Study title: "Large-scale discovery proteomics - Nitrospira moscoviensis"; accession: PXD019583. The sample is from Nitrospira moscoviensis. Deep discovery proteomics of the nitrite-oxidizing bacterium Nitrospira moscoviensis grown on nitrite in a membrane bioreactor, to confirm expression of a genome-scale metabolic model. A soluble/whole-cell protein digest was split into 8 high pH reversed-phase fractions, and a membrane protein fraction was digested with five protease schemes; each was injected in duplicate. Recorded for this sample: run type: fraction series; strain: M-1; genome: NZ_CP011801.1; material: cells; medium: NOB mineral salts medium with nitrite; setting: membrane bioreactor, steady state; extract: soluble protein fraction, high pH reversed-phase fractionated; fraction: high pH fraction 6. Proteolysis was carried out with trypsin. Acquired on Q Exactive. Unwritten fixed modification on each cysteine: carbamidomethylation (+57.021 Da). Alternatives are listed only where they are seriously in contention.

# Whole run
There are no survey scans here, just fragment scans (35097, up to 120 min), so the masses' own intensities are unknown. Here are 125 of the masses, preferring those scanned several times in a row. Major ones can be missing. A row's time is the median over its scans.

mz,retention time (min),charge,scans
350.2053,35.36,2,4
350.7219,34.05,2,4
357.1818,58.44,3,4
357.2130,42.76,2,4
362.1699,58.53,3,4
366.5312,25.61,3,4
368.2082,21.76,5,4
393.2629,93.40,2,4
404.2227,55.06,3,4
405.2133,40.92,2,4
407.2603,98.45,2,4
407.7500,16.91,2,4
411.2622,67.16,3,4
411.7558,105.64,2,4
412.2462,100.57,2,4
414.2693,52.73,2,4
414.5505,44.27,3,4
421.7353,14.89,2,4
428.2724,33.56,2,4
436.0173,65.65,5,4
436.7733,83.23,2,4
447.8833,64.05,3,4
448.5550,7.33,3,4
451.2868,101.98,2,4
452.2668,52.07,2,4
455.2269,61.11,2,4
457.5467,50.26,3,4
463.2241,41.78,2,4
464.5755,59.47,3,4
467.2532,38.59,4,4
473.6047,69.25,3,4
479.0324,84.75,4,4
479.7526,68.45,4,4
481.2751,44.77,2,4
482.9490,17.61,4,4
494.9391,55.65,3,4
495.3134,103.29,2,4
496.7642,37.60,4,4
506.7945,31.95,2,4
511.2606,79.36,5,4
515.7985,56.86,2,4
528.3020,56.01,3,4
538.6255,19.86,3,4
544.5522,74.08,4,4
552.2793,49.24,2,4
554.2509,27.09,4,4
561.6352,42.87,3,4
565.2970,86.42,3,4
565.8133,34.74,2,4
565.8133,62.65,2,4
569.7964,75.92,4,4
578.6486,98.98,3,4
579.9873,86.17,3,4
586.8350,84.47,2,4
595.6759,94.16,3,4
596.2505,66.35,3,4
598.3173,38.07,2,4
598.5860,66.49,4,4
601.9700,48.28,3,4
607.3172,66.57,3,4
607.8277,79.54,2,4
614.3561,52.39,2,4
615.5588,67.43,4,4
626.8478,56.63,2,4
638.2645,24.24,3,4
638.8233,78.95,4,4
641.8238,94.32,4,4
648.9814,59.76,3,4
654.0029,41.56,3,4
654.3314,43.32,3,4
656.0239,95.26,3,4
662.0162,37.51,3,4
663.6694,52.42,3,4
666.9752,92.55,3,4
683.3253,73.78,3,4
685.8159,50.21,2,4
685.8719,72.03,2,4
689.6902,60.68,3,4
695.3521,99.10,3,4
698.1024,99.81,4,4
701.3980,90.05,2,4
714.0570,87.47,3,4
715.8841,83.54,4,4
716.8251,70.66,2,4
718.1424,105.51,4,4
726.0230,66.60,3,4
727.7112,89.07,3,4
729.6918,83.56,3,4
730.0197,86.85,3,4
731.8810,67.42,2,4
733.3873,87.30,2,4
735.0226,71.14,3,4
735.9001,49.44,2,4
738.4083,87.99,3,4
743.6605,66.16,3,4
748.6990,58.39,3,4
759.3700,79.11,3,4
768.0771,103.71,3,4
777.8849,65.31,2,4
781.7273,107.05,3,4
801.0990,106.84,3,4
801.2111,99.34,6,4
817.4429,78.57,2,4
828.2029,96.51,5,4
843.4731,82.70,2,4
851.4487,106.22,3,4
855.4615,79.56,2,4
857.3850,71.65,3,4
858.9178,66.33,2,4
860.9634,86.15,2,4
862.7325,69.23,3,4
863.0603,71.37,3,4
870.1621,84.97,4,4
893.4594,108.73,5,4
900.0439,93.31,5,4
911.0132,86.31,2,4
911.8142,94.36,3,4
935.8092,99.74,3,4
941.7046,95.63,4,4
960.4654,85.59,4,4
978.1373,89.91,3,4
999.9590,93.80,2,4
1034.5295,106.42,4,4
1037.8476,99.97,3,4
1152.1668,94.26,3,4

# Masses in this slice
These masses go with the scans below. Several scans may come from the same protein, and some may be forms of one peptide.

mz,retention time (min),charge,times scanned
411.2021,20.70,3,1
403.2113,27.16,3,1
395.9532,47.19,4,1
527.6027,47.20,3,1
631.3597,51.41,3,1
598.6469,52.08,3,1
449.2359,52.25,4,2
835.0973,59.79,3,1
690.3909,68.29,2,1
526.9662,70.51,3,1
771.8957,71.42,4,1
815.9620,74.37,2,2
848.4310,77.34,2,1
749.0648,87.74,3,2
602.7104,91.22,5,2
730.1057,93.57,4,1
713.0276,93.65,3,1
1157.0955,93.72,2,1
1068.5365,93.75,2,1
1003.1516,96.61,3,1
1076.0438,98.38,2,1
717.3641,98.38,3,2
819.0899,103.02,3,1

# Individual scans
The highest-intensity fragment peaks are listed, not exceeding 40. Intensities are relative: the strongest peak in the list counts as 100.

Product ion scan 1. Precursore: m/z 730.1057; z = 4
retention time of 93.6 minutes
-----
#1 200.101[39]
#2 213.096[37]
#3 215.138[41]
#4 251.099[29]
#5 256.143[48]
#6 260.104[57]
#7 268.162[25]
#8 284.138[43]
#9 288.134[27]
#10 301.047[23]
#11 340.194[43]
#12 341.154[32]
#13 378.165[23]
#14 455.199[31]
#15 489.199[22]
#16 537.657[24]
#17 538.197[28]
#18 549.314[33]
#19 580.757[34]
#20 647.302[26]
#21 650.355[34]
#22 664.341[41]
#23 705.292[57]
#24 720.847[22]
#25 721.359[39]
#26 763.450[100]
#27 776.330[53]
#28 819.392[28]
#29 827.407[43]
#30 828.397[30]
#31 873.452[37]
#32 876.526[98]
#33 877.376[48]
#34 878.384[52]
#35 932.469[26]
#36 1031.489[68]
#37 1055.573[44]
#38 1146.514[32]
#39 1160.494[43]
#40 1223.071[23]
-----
Candidates, best first: unidentified
Part of the spectrum fits: MQYDVMIPGGKPVGGLIPWTASYNQGH, 4+, precursor 729.86. Ions: y2 213.096, b2 260.104, y3 341.154, y4 455.199, b4 538.197, y6 705.292, y7 776.330, y8 877.376

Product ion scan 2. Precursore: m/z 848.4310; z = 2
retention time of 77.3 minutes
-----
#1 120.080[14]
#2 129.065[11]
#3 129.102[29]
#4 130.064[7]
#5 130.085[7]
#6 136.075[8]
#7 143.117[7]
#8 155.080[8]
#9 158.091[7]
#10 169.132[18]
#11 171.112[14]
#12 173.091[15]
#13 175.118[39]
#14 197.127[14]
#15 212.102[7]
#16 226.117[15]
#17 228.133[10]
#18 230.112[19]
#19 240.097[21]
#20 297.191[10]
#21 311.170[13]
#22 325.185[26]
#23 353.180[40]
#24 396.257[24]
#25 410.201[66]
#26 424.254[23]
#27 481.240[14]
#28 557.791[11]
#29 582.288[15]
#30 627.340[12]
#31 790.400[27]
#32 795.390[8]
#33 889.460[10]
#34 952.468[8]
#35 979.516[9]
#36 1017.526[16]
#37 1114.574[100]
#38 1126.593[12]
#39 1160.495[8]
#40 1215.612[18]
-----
Candidates, best first:
- (pyro)-QQLGATPGAVYMALHR | 0.99
From: Uncharacterized protein (NITMOv2_3123, A0A0K2GFZ0)
Matched peaks:
175.118: y1
627.340: y5
790.400: y6
889.460: y7
1017.526: y9
1114.574: y10
557.791: y10^2
1215.612: y11
240.097: b2
353.180: b3
410.201: b4
481.240: b5
582.288: b6
158.091: y1-NH3
212.102: a2
325.185: a3
129.065: int. GA
143.117: int. LG-CO
155.080: int. PG
171.112: int. LG
173.091: int. AT
226.117: int. PGA
228.133: int. GAV
230.112: int. GAT
136.075: immonium Y

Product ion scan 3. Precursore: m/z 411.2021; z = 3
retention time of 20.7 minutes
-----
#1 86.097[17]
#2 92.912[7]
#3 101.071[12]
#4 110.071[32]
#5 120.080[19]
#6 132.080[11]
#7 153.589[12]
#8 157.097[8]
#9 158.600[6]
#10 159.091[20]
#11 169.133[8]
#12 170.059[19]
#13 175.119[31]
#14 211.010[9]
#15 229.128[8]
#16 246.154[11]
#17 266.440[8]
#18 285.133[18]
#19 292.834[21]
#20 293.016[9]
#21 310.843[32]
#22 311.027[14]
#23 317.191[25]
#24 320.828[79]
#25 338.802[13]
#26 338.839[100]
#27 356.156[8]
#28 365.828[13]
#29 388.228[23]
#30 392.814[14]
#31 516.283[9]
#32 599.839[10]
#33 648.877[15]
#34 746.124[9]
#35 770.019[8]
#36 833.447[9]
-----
Candidates, best first:
- WFHSTGQAAAR | 0.99
From: histidine kinase (NITMOv2_3271, A0A0K2GFN3)
Matched peaks:
175.119: y1
246.154: y2
317.191: y3
388.228: y4
516.283: y5
229.128: y2-NH3
101.071: immonium Q
110.071: immonium H
120.080: immonium F
159.091: immonium W

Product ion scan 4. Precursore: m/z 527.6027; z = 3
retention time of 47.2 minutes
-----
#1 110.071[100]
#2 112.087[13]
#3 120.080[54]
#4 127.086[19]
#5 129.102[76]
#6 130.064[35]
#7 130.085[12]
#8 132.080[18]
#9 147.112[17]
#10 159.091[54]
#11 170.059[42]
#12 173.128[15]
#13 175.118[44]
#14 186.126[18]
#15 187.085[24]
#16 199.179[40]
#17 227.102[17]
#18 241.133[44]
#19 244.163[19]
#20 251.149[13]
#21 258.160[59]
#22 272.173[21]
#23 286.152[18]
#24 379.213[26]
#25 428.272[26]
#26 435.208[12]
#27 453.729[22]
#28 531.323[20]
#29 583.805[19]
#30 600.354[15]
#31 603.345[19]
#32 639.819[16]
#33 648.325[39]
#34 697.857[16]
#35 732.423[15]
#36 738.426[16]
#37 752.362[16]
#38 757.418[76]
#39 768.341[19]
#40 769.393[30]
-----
Candidates, best first:
- WVEFIHPEDRPR | 0.99
From: histidine kinase (NITMOv2_3271, A0A0K2GFN3)
Matched peaks:
175.118: y1
272.173: y2
428.272: y3
769.393: y6
453.729: y7^2
583.805: y9^2
648.325: y10^2
697.857: y11^2
286.152: b2
752.362: y6-NH3
639.819: y10-NH3^2
258.160: a2
227.102: int. PE
251.149: int. IH
110.071: immonium H
112.087: immonium R-NH3
120.080: immonium F
159.091: immonium W

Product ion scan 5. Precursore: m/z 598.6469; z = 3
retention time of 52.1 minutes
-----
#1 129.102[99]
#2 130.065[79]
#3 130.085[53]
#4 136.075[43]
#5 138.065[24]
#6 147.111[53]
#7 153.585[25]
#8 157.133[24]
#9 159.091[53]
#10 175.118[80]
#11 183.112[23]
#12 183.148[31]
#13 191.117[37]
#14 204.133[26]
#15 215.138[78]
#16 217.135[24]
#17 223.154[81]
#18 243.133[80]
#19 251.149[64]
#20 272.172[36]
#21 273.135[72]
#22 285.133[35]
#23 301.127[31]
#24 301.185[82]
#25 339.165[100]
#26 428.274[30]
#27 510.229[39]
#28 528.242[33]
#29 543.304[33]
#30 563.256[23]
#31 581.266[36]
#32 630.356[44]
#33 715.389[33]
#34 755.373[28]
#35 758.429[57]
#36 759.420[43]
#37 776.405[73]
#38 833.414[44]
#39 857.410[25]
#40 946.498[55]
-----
Candidates, best first:
- IEAFTNILHPDDRPR | 0.90
From: histidine kinase (NITMOv2_3271, A0A0K2GFN3)
Matched peaks:
175.118: y1
272.172: y2
428.274: y3
543.304: y4
755.373: y6
776.405: y13^2
243.133: b2
215.138: a2
581.266: int. PDDRP

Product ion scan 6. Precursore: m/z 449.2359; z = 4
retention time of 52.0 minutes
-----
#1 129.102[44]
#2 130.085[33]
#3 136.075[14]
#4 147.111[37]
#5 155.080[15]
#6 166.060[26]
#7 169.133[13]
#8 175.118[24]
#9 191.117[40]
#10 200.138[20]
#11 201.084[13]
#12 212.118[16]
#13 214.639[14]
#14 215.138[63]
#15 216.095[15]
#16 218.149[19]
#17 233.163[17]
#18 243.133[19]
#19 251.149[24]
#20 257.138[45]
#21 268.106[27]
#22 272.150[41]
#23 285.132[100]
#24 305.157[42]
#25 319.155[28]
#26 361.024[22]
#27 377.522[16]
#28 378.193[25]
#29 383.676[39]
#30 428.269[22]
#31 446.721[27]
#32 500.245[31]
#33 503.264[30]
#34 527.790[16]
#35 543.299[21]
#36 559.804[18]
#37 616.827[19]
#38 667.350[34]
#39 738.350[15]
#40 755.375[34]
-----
The same neutral mass as scan 5, in a different charge state and at about the same time. Recurring here: that scan's b2, y1, y3, y4 and y6.
Candidates, best first:
- IEAFTNILHPDDRPR | 0.99
From: histidine kinase (NITMOv2_3271, A0A0K2GFN3)
Matched peaks:
175.118: y1
428.269: y3
214.639: y3^2
543.299: y4
272.150: y4^2
755.375: y6
378.193: y6^2
446.721: y7^2
503.264: y8^2
559.804: y9^2
616.827: y10^2
667.350: y11^2
243.133: b2
738.350: y6-NH3
215.138: a2

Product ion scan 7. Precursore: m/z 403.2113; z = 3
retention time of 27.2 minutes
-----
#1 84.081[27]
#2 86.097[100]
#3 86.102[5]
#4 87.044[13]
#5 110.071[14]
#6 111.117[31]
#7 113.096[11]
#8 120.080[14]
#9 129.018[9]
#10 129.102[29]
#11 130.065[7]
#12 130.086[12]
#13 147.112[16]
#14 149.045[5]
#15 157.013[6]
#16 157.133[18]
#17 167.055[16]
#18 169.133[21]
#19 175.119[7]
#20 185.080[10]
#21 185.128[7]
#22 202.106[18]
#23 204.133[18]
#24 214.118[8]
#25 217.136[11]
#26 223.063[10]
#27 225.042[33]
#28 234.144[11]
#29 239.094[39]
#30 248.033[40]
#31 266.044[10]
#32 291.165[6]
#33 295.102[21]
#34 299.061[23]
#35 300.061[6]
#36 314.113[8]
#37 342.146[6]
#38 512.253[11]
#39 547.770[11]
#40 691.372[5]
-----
Candidates, best first:
- LAGMRPGSFSGK | 0.90
From: histidine kinase (NITMOv2_3271, A0A0K2GFN3)
Matched peaks:
147.112: y1
204.133: y2
291.165: y3
512.253: y10^2
547.770: y11^2
185.128: b2
129.102: y1-H2O
130.086: y1-NH3
157.133: a2
84.081: immonium K-NH3
86.097: immonium L/I
120.080: immonium F

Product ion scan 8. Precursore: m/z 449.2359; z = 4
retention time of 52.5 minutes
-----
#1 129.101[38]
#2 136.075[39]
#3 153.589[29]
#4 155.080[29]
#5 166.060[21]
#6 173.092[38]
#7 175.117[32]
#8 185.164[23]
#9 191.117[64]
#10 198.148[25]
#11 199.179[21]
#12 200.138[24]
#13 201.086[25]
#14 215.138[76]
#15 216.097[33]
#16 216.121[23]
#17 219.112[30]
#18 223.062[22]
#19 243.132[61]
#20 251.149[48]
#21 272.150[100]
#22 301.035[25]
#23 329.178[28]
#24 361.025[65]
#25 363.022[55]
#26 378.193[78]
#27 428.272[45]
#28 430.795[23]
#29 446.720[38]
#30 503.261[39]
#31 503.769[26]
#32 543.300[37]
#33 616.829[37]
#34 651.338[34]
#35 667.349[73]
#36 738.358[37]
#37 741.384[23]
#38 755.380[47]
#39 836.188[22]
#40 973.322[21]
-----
The same precursor as scan 6 and at about the same time. Shared peaks include that scan's y4, y4^2, y6, y6^2, y7^2, y8^2, y10^2 and y11^2.
Candidates, best first:
- IEAFTNILHPDDRPR | 0.99
From: histidine kinase (NITMOv2_3271, A0A0K2GFN3)
Matched peaks:
175.117: y1
428.272: y3
543.300: y4
272.150: y4^2
755.380: y6
378.193: y6^2
446.720: y7^2
503.261: y8^2
616.829: y10^2
667.349: y11^2
243.132: b2
738.358: y6-NH3
215.138: a2
173.092: int. EA-CO
191.117: int. AF-CO
201.086: int. EA
216.097: int. TN
219.112: int. AF
251.149: int. LH
329.178: int. TNI

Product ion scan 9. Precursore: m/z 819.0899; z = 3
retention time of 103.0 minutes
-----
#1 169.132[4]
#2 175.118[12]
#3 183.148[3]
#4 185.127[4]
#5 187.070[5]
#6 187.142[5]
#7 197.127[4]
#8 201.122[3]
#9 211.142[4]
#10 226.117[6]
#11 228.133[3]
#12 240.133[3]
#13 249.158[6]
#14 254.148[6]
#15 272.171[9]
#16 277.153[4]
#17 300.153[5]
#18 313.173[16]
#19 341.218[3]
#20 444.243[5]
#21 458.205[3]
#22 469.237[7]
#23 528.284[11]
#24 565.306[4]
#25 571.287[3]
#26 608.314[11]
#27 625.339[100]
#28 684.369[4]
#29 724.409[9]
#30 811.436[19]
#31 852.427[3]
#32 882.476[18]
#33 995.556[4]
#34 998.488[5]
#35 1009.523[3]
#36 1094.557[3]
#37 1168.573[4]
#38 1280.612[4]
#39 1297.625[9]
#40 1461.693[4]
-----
Candidates, best first:
- VGWDILNAELGEYIASVPPQQR | 0.99
From: Glucose-1-phosphate adenylyltransferase (glgC1, A0A0K2GD78)
Matched peaks:
175.118: y1
528.284: y4
625.339: y5
313.173: y5^2
724.409: y6
811.436: y7
882.476: y8
995.556: y9
458.205: b4
571.287: b5
684.369: b6
998.488: b9
1297.625: b12
608.314: y5-NH3
852.427: b8-NH3
1094.557: b10-NH3
1280.612: b12-NH3
169.132: int. VP-CO
185.127: int. IA
187.070: int. GE
197.127: int. VP
226.117: int. PQ
228.133: int. LN
249.158: int. YI-CO
277.153: int. YI
300.153: int. ELG
341.218: int. ILN

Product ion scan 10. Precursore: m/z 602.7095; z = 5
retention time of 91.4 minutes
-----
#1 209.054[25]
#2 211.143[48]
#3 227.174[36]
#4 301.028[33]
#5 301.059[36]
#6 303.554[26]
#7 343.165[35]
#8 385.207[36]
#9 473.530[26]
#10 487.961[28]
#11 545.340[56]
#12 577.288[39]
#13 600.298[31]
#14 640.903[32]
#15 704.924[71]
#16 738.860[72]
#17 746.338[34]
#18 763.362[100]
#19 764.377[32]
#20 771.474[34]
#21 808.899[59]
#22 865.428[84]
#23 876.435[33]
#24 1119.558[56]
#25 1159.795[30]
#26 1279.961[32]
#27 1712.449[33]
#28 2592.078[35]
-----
Candidates, best first: no confident match

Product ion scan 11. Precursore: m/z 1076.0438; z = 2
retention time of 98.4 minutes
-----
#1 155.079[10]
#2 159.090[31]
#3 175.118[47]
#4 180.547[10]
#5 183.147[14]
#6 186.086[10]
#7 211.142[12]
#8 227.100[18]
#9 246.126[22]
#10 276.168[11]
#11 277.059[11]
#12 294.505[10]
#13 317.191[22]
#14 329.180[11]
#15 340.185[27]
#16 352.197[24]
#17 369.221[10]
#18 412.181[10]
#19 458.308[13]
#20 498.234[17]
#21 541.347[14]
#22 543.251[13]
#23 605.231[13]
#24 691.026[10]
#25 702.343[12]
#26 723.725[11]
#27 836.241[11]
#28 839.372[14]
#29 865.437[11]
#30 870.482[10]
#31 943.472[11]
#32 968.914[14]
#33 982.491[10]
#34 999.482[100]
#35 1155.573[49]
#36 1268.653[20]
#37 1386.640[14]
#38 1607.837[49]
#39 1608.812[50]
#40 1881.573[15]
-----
Candidates, best first:
- WGEGLPELLGVPAEQAADAAR as its M+1 isotope | 0.90
From: histidine kinase (NITMOv2_3271, A0A0K2GFN3)
Matched peaks:
175.118: y1
317.191: y3
702.343: y7
999.482: y10
1155.573: y12
1268.653: y13
1607.837: y16
982.491: y20^2
543.251: b5
183.147: int. LP-CO
211.142: int. LP
227.100: int. PE
340.185: int. LPE
159.090: immonium W

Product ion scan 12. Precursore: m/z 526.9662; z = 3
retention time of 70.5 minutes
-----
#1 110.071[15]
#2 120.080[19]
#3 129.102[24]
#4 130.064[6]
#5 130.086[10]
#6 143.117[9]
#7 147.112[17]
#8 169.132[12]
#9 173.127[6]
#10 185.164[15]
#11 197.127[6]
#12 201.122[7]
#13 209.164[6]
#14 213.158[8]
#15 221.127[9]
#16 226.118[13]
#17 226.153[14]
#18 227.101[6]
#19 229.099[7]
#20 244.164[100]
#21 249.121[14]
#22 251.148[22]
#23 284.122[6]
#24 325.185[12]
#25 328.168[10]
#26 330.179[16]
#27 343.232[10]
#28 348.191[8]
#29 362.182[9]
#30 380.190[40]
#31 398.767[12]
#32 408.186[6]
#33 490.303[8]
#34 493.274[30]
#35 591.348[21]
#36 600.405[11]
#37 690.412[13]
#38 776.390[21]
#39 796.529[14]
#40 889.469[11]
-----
Candidates, best first:
- LHELPEGLVTFVPK | 0.99
From: Coproporphyrinogen III oxidase (hemY, A0A0K2G9A8)
Matched peaks:
147.112: y1
244.164: y2
343.232: y3
490.303: y4
591.348: y5
690.412: y6
251.148: b2
380.190: b3
493.274: b4
776.390: b7
889.469: b8
129.102: y1-H2O
130.086: y1-NH3
226.153: y2-H2O
362.182: b3-H2O
169.132: int. VP-CO
173.127: int. VT-CO
185.164: int. LV-CO
197.127: int. VP
201.122: int. VT
213.158: int. LV
221.127: int. TF-CO
227.101: int. PE
249.121: int. TF
284.122: int. PEG
330.179: int. VTF-H2O
348.191: int. VTF
110.071: immonium H
120.080: immonium F

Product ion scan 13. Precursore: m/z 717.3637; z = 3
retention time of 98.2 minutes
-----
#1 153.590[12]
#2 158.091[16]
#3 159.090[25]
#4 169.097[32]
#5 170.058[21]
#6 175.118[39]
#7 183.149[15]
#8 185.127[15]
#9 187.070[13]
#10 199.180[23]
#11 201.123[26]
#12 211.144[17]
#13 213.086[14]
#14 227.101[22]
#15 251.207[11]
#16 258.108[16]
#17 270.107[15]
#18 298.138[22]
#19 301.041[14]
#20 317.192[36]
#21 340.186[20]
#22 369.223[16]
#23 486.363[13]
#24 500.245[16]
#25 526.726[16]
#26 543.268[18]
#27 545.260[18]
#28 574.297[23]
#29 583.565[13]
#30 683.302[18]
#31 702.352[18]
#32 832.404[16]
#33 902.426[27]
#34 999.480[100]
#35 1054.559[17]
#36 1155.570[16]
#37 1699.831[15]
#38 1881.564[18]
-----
Candidates, best first:
- WGEGLPELLGVPAEQAADAAR | 0.90
From: histidine kinase (NITMOv2_3271, A0A0K2GFN3)
Matched peaks:
175.118: y1
317.192: y3
574.297: y6
702.352: y7
902.426: y9
999.480: y10
500.245: y10^2
1155.570: y12
158.091: y1-NH3
258.108: int. AAD
298.138: int. PAE
340.186: int. LPE
159.090: immonium W

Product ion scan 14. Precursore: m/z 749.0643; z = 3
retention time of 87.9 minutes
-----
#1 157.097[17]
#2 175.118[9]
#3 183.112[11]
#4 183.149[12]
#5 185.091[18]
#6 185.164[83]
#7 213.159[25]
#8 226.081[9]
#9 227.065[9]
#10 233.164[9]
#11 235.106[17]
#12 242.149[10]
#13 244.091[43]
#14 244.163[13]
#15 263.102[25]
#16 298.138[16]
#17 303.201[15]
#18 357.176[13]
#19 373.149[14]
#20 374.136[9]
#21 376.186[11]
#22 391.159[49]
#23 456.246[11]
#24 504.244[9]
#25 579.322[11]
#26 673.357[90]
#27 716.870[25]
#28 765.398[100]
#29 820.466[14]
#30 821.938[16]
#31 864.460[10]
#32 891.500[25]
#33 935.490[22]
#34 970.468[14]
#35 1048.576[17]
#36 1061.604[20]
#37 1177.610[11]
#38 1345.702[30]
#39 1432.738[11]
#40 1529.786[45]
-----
Candidates, best first:
- VIQDFLPSPAELAFREEGVK | 0.99
From: CopG family transcriptional regulator (NITMOv2_3938, A0A0K2GH82)
Matched peaks:
303.201: y3
864.460: y7
935.490: y8
1048.576: y9
1177.610: y10
1345.702: y12
673.357: y12^2
1432.738: y13
716.870: y13^2
1529.786: y14
765.398: y14^2
821.938: y15^2
213.159: b2
456.246: b4
185.164: a2
157.097: int. GV
185.091: int. PS
235.106: int. DF-CO
242.149: int. IQ
244.091: int. QD
263.102: int. DF
298.138: int. PAE
357.176: int. IQD
376.186: int. DFL
391.159: int. QDF
504.244: int. IQDF

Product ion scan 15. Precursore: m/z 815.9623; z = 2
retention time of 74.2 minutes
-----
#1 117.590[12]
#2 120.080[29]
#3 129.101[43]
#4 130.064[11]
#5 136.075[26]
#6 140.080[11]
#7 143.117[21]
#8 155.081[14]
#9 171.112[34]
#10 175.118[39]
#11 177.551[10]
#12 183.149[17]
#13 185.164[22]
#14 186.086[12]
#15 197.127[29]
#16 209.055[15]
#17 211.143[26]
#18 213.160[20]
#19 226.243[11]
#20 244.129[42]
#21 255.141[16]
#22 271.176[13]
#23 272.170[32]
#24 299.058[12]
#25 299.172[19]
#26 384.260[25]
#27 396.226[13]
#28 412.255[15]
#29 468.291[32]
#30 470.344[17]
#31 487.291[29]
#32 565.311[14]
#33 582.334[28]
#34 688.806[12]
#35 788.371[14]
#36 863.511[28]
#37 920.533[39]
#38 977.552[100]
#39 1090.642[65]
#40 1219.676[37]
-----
Candidates, best first:
- AGLGLEIGGPAINPVPR | 0.99
From: Cobalt-precorrin-5B C(1)-methyltransferase (cbiD, A0A0K2GAP4)
Matched peaks:
175.118: y1
272.170: y2
468.291: y4
582.334: y5
863.511: y8
920.533: y9
977.552: y10
1090.642: y11
1219.676: y12
299.172: b4
412.255: b5
255.141: y2-NH3
565.311: y5-NH3
271.176: a4
384.260: a5
143.117: int. GL-CO
155.081: int. GP
171.112: int. GL
197.127: int. PV
396.226: int. PAIN

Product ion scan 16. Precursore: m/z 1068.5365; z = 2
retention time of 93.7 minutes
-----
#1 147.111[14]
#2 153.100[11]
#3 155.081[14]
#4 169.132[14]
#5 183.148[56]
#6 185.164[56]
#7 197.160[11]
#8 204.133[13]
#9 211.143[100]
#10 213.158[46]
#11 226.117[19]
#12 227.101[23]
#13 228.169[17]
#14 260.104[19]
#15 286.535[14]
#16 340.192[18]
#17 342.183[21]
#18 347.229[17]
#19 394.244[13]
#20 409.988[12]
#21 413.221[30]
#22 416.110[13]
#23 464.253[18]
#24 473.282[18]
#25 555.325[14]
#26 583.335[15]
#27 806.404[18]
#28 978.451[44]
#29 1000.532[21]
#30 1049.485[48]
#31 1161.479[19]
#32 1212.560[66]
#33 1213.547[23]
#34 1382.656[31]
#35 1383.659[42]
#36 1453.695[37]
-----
Candidates, best first:
- VLEPLMAGIYAGDAEQMSLK | 0.90
From: Coproporphyrinogen III oxidase (hemY, A0A0K2G9A8)
Matched peaks:
147.111: y1
347.229: y3
806.404: y7
978.451: y9
1049.485: y10
1212.560: y11
1382.656: y13
1453.695: y14
213.158: b2
185.164: a2
260.104: int. MAG
342.183: int. PLM
413.221: int. PLMA
1383.659: y13 13C

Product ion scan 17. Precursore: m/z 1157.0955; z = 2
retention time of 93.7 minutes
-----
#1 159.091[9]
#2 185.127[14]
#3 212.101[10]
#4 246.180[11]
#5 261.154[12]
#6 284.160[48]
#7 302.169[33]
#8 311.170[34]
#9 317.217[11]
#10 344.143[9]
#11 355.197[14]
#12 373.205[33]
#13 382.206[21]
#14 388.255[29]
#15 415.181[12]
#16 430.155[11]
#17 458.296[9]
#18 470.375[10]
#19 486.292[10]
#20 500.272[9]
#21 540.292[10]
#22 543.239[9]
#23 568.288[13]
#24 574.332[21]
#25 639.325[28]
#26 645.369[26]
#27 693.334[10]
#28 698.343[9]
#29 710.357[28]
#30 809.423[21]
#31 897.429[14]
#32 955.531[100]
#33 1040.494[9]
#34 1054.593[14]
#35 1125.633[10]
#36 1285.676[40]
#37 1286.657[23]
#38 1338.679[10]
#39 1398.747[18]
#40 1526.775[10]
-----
Candidates, best first:
- TSLALDDAQICAVPNVAWAAVK | 0.99
From: Uncharacterized protein (NITMOv2_4221, A0A0K2GI29)
Matched peaks:
246.180: y2
317.217: y3
388.255: y4
574.332: y5
645.369: y6
955.531: y9
1054.593: y10
1125.633: y11
1285.676: y12
1398.747: y13
302.169: b3
373.205: b4
486.292: b5
284.160: b3-H2O
355.197: b4-H2O
897.429: b9-H2O
458.296: a5
185.127: int. LA
212.101: int. PN
311.170: int. VPN
344.143: int. LDD
382.206: int. AVPN
415.181: int. ALDD
430.155: int. DDAQ
568.288: int. PNVAW
639.325: int. PNVAWA
159.091: immonium W

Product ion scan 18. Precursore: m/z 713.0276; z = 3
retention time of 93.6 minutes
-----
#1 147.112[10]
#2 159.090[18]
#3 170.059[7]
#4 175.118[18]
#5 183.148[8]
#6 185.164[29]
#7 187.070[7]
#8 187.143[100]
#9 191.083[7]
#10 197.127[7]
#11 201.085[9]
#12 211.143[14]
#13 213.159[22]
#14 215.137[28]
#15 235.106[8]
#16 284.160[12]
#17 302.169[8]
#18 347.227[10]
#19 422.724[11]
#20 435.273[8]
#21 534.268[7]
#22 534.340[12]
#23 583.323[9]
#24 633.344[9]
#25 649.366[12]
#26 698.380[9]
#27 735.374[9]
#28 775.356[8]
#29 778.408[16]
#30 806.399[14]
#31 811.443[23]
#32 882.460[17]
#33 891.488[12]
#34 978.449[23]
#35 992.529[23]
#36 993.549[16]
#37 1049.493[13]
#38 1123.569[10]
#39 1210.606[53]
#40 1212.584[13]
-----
Candidates, best first:
- VLEPLMAGIYAGDAEQMSLK as its M+1 isotope | 0.90
From: Coproporphyrinogen III oxidase (hemY, A0A0K2G9A8)
Matched peaks:
147.112: y1
347.227: y3
735.374: y6
806.399: y7
978.449: y9
1049.493: y10
213.159: b2
811.443: b8
185.164: a2
583.323: int. PLMAGI

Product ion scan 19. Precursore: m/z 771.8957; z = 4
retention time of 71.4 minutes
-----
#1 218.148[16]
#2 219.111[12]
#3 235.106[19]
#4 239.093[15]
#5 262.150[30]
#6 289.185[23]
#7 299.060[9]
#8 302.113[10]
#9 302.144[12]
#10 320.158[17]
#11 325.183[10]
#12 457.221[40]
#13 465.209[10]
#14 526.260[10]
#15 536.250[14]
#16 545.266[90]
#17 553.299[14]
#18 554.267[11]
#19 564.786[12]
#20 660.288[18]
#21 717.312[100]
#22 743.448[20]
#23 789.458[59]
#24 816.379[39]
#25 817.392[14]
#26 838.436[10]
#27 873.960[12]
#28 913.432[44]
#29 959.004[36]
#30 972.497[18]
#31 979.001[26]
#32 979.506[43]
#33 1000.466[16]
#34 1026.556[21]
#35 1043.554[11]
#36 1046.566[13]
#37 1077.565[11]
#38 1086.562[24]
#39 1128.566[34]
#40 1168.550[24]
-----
Candidates, best first:
- GLADWVDKKDPPLRPLDPASPVGDGPESR | 0.90
From: Uncharacterized protein (NITMOv2_3123, A0A0K2GFZ0)
Matched peaks:
262.150: y2
545.266: y5
660.288: y6
717.312: y7
816.379: y8
913.432: y9
457.221: y9^2
1000.466: y10
536.250: y11^2
1168.550: y12
979.001: y19^2
1128.566: b10
564.786: b10^2
959.004: b17^2
1086.562: b20^2
1077.565: b20-H2O^2
302.113: int. DW
979.506: y19^2 13C

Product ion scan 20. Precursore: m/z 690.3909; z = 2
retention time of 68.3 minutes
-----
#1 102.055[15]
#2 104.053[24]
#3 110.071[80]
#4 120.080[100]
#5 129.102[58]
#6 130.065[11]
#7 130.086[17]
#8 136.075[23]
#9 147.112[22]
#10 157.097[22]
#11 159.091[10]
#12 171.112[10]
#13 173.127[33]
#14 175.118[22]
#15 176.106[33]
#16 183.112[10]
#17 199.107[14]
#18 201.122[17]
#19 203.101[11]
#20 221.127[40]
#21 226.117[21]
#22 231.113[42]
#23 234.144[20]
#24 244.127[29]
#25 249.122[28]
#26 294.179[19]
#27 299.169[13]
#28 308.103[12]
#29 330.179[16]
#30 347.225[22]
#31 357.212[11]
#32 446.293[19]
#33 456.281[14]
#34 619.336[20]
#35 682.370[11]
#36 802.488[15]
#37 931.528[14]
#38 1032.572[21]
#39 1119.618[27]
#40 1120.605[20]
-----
Candidates, best first:
- FTVTESGLVVISK | 0.99
From: Glucose-1-phosphate adenylyltransferase (glgC1, A0A0K2GD78)
Matched peaks:
147.112: y1
234.144: y2
347.225: y3
446.293: y4
802.488: y8
931.528: y9
1032.572: y10
249.122: b2
129.102: y1-H2O
130.086: y1-NH3
231.113: b2-H2O
330.179: b3-H2O
221.127: a2
357.212: int. SGLV
102.055: immonium E
120.080: immonium F

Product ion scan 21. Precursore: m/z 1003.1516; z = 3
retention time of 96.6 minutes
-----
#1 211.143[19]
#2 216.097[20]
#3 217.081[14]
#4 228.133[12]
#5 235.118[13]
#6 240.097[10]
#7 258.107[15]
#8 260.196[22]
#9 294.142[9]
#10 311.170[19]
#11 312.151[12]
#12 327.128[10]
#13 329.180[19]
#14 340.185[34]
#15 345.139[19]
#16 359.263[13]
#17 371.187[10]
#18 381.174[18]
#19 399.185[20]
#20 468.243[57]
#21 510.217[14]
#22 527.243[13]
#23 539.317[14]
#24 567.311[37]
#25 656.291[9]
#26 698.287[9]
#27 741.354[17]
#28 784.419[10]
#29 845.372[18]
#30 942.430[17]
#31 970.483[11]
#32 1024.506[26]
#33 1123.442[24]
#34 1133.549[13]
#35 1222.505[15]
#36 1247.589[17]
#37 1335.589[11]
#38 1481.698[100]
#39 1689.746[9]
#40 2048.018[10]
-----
Candidates, best first:
- QSLSEQMGVPLEQVPHNYGEYFDVLK | 0.90
From: Uncharacterized protein (NITMOv2_4221, A0A0K2GI29)
Matched peaks:
260.196: y2
359.263: y3
784.419: y6
970.483: y8
1133.549: y9
1247.589: y10
1481.698: y12
741.354: y12^2
2048.018: y17
1024.506: y17^2
216.097: b2
329.180: b3
311.170: b3-H2O
312.151: b3-NH3
399.185: b4-NH3
527.243: b5-H2O
656.291: b6-NH3
942.430: b9-H2O
211.143: int. PL
217.081: int. SE
228.133: int. QV
235.118: int. PH
240.097: int. EQ-H2O
258.107: int. EQ
327.128: int. SEQ-H2O
340.185: int. PLE
345.139: int. SEQ
468.243: int. PLEQ
567.311: int. PLEQV
698.287: int. PHNYGE

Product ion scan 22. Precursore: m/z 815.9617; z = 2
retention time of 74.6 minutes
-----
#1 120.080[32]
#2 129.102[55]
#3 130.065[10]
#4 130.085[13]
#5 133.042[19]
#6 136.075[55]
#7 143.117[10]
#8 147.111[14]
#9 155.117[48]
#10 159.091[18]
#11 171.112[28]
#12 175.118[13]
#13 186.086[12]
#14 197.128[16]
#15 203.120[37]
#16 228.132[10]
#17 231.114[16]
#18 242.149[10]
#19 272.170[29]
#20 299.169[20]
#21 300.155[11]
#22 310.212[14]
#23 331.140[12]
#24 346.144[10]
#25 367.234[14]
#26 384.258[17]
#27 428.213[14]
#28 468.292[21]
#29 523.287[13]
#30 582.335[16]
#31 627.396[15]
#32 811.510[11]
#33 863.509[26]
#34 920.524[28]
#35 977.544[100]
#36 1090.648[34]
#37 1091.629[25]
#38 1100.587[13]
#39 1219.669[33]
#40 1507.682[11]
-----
The same precursor as scan 15 and at about the same time. Shared peaks include scan 15's y2, y4, y5, y8, y9, y10, y11 and y12.
Candidates, best first:
- AGLGLEIGGPAINPVPR | 0.99
From: Cobalt-precorrin-5B C(1)-methyltransferase (cbiD, A0A0K2GAP4)
Matched peaks:
175.118: y1
272.170: y2
468.292: y4
582.335: y5
863.509: y8
920.524: y9
977.544: y10
1090.648: y11
1219.669: y12
242.149: b3
299.169: b4
523.287: b6-H2O
228.132: int. GLG
300.155: int. GLE

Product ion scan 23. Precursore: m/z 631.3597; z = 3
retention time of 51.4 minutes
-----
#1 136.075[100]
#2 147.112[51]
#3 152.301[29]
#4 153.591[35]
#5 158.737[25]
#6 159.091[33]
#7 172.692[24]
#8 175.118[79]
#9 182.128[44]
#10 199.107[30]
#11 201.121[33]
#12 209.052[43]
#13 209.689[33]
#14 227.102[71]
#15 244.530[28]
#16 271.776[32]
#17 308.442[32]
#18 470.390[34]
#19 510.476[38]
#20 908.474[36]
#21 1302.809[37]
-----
Candidates, best first: no reliable match

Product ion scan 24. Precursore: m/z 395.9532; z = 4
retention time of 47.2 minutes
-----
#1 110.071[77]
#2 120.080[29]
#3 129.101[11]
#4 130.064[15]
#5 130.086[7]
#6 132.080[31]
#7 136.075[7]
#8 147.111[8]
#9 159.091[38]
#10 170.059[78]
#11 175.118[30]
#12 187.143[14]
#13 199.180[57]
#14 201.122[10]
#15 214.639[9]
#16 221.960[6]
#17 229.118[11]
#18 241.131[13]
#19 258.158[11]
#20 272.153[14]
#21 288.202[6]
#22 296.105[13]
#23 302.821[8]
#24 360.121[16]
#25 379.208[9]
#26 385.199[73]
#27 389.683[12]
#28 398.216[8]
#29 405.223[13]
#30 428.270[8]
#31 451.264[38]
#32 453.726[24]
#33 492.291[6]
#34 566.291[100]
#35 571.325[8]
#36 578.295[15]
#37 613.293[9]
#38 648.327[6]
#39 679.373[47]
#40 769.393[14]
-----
Same neutral mass as scan 4, at another charge and at about the same time. Shared peaks include scan 4's y1, y3, y6, y7^2 and y10^2.
Candidates, best first:
- WVEFIHPEDRPR | 0.99
From: histidine kinase (NITMOv2_3271, A0A0K2GFN3)
Matched peaks:
175.118: y1
428.270: y3
214.639: y3^2
272.153: y4^2
769.393: y6
385.199: y6^2
453.726: y7^2
302.821: y7^3
648.327: y10^2
258.158: a2
398.216: int. FIH
110.071: immonium H
120.080: immonium F
159.091: immonium W

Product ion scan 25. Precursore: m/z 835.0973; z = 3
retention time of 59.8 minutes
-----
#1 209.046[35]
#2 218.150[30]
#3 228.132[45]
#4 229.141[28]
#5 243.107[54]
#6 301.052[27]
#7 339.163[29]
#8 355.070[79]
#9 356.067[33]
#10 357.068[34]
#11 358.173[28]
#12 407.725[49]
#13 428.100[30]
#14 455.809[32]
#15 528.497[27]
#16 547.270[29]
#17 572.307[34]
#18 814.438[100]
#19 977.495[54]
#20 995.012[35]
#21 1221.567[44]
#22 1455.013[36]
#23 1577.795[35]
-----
Candidates, best first: not identified

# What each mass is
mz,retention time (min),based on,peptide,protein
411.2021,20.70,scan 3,WFHSTGQAAAR,histidine kinase (A0A0K2GFN3)
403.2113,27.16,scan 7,LAGMRPGSFSGK,histidine kinase (A0A0K2GFN3)
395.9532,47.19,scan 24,WVEFIHPEDRPR,histidine kinase (A0A0K2GFN3)
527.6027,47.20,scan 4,WVEFIHPEDRPR,histidine kinase (A0A0K2GFN3)
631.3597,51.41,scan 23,unassigned,-
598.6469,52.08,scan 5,IEAFTNILHPDDRPR,histidine kinase (A0A0K2GFN3)
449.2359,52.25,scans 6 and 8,IEAFTNILHPDDRPR,histidine kinase (A0A0K2GFN3)
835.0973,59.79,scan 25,unassigned,-
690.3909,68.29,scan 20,FTVTESGLVVISK,glgC1
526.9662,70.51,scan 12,LHELPEGLVTFVPK,hemY
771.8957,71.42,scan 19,GLADWVDKKDPPLRPLDPASPVGDGPESR,Uncharacterized protein (A0A0K2GFZ0)
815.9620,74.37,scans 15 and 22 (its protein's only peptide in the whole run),AGLGLEIGGPAINPVPR,cbiD (rests on one peptide)
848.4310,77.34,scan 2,(pyro)-QQLGATPGAVYMALHR,Uncharacterized protein (A0A0K2GFZ0)
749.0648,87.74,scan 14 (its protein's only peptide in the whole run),VIQDFLPSPAELAFREEGVK,CopG family transcriptional regulator (A0A0K2GH82) (rests on one peptide)
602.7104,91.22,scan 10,unassigned,-
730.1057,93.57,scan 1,unassigned,-
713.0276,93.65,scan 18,VLEPLMAGIYAGDAEQMSLK as its M+1 isotope,hemY
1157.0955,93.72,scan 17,TSLALDDAQICAVPNVAWAAVK,Uncharacterized protein (A0A0K2GI29)
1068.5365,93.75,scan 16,VLEPLMAGIYAGDAEQMSLK,hemY
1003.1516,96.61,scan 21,QSLSEQMGVPLEQVPHNYGEYFDVLK,Uncharacterized protein (A0A0K2GI29)
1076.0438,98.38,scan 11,WGEGLPELLGVPAEQAADAAR as its M+1 isotope,histidine kinase (A0A0K2GFN3)
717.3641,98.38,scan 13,WGEGLPELLGVPAEQAADAAR,histidine kinase (A0A0K2GFN3)
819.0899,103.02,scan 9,VGWDILNAELGEYIASVPPQQR,glgC1

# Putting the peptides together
- Scans 2 and 19: 2 peptides of Uncharacterized protein (NITMOv2_3123, A0A0K2GFZ0). These scans cover residues 31-46 and 226-254 of its 268 residues.
- Scans 3, 4, 5, 6, 7, 8, 11, 13 and 24: 5 peptides of histidine kinase (NITMOv2_3271, A0A0K2GFN3). These scans cover residues 179-205, 822-842, 844-855 and 885-895 of its 1622 residues.
- Scans 9 and 20: 2 peptides of Glucose-1-phosphate adenylyltransferase (glgC1, A0A0K2GD78). These scans cover residues 70-91 and 388-400 of its 412 residues.
- Scans 12, 16 and 18: 2 peptides of Coproporphyrinogen III oxidase (hemY, A0A0K2G9A8). These scans cover residues 104-117 and 169-188 of its 483 residues.
- Scans 17 and 21: 2 peptides of Uncharacterized protein (NITMOv2_4221, A0A0K2GI29). These scans cover residues 40-61 and 107-132 of its 181 residues.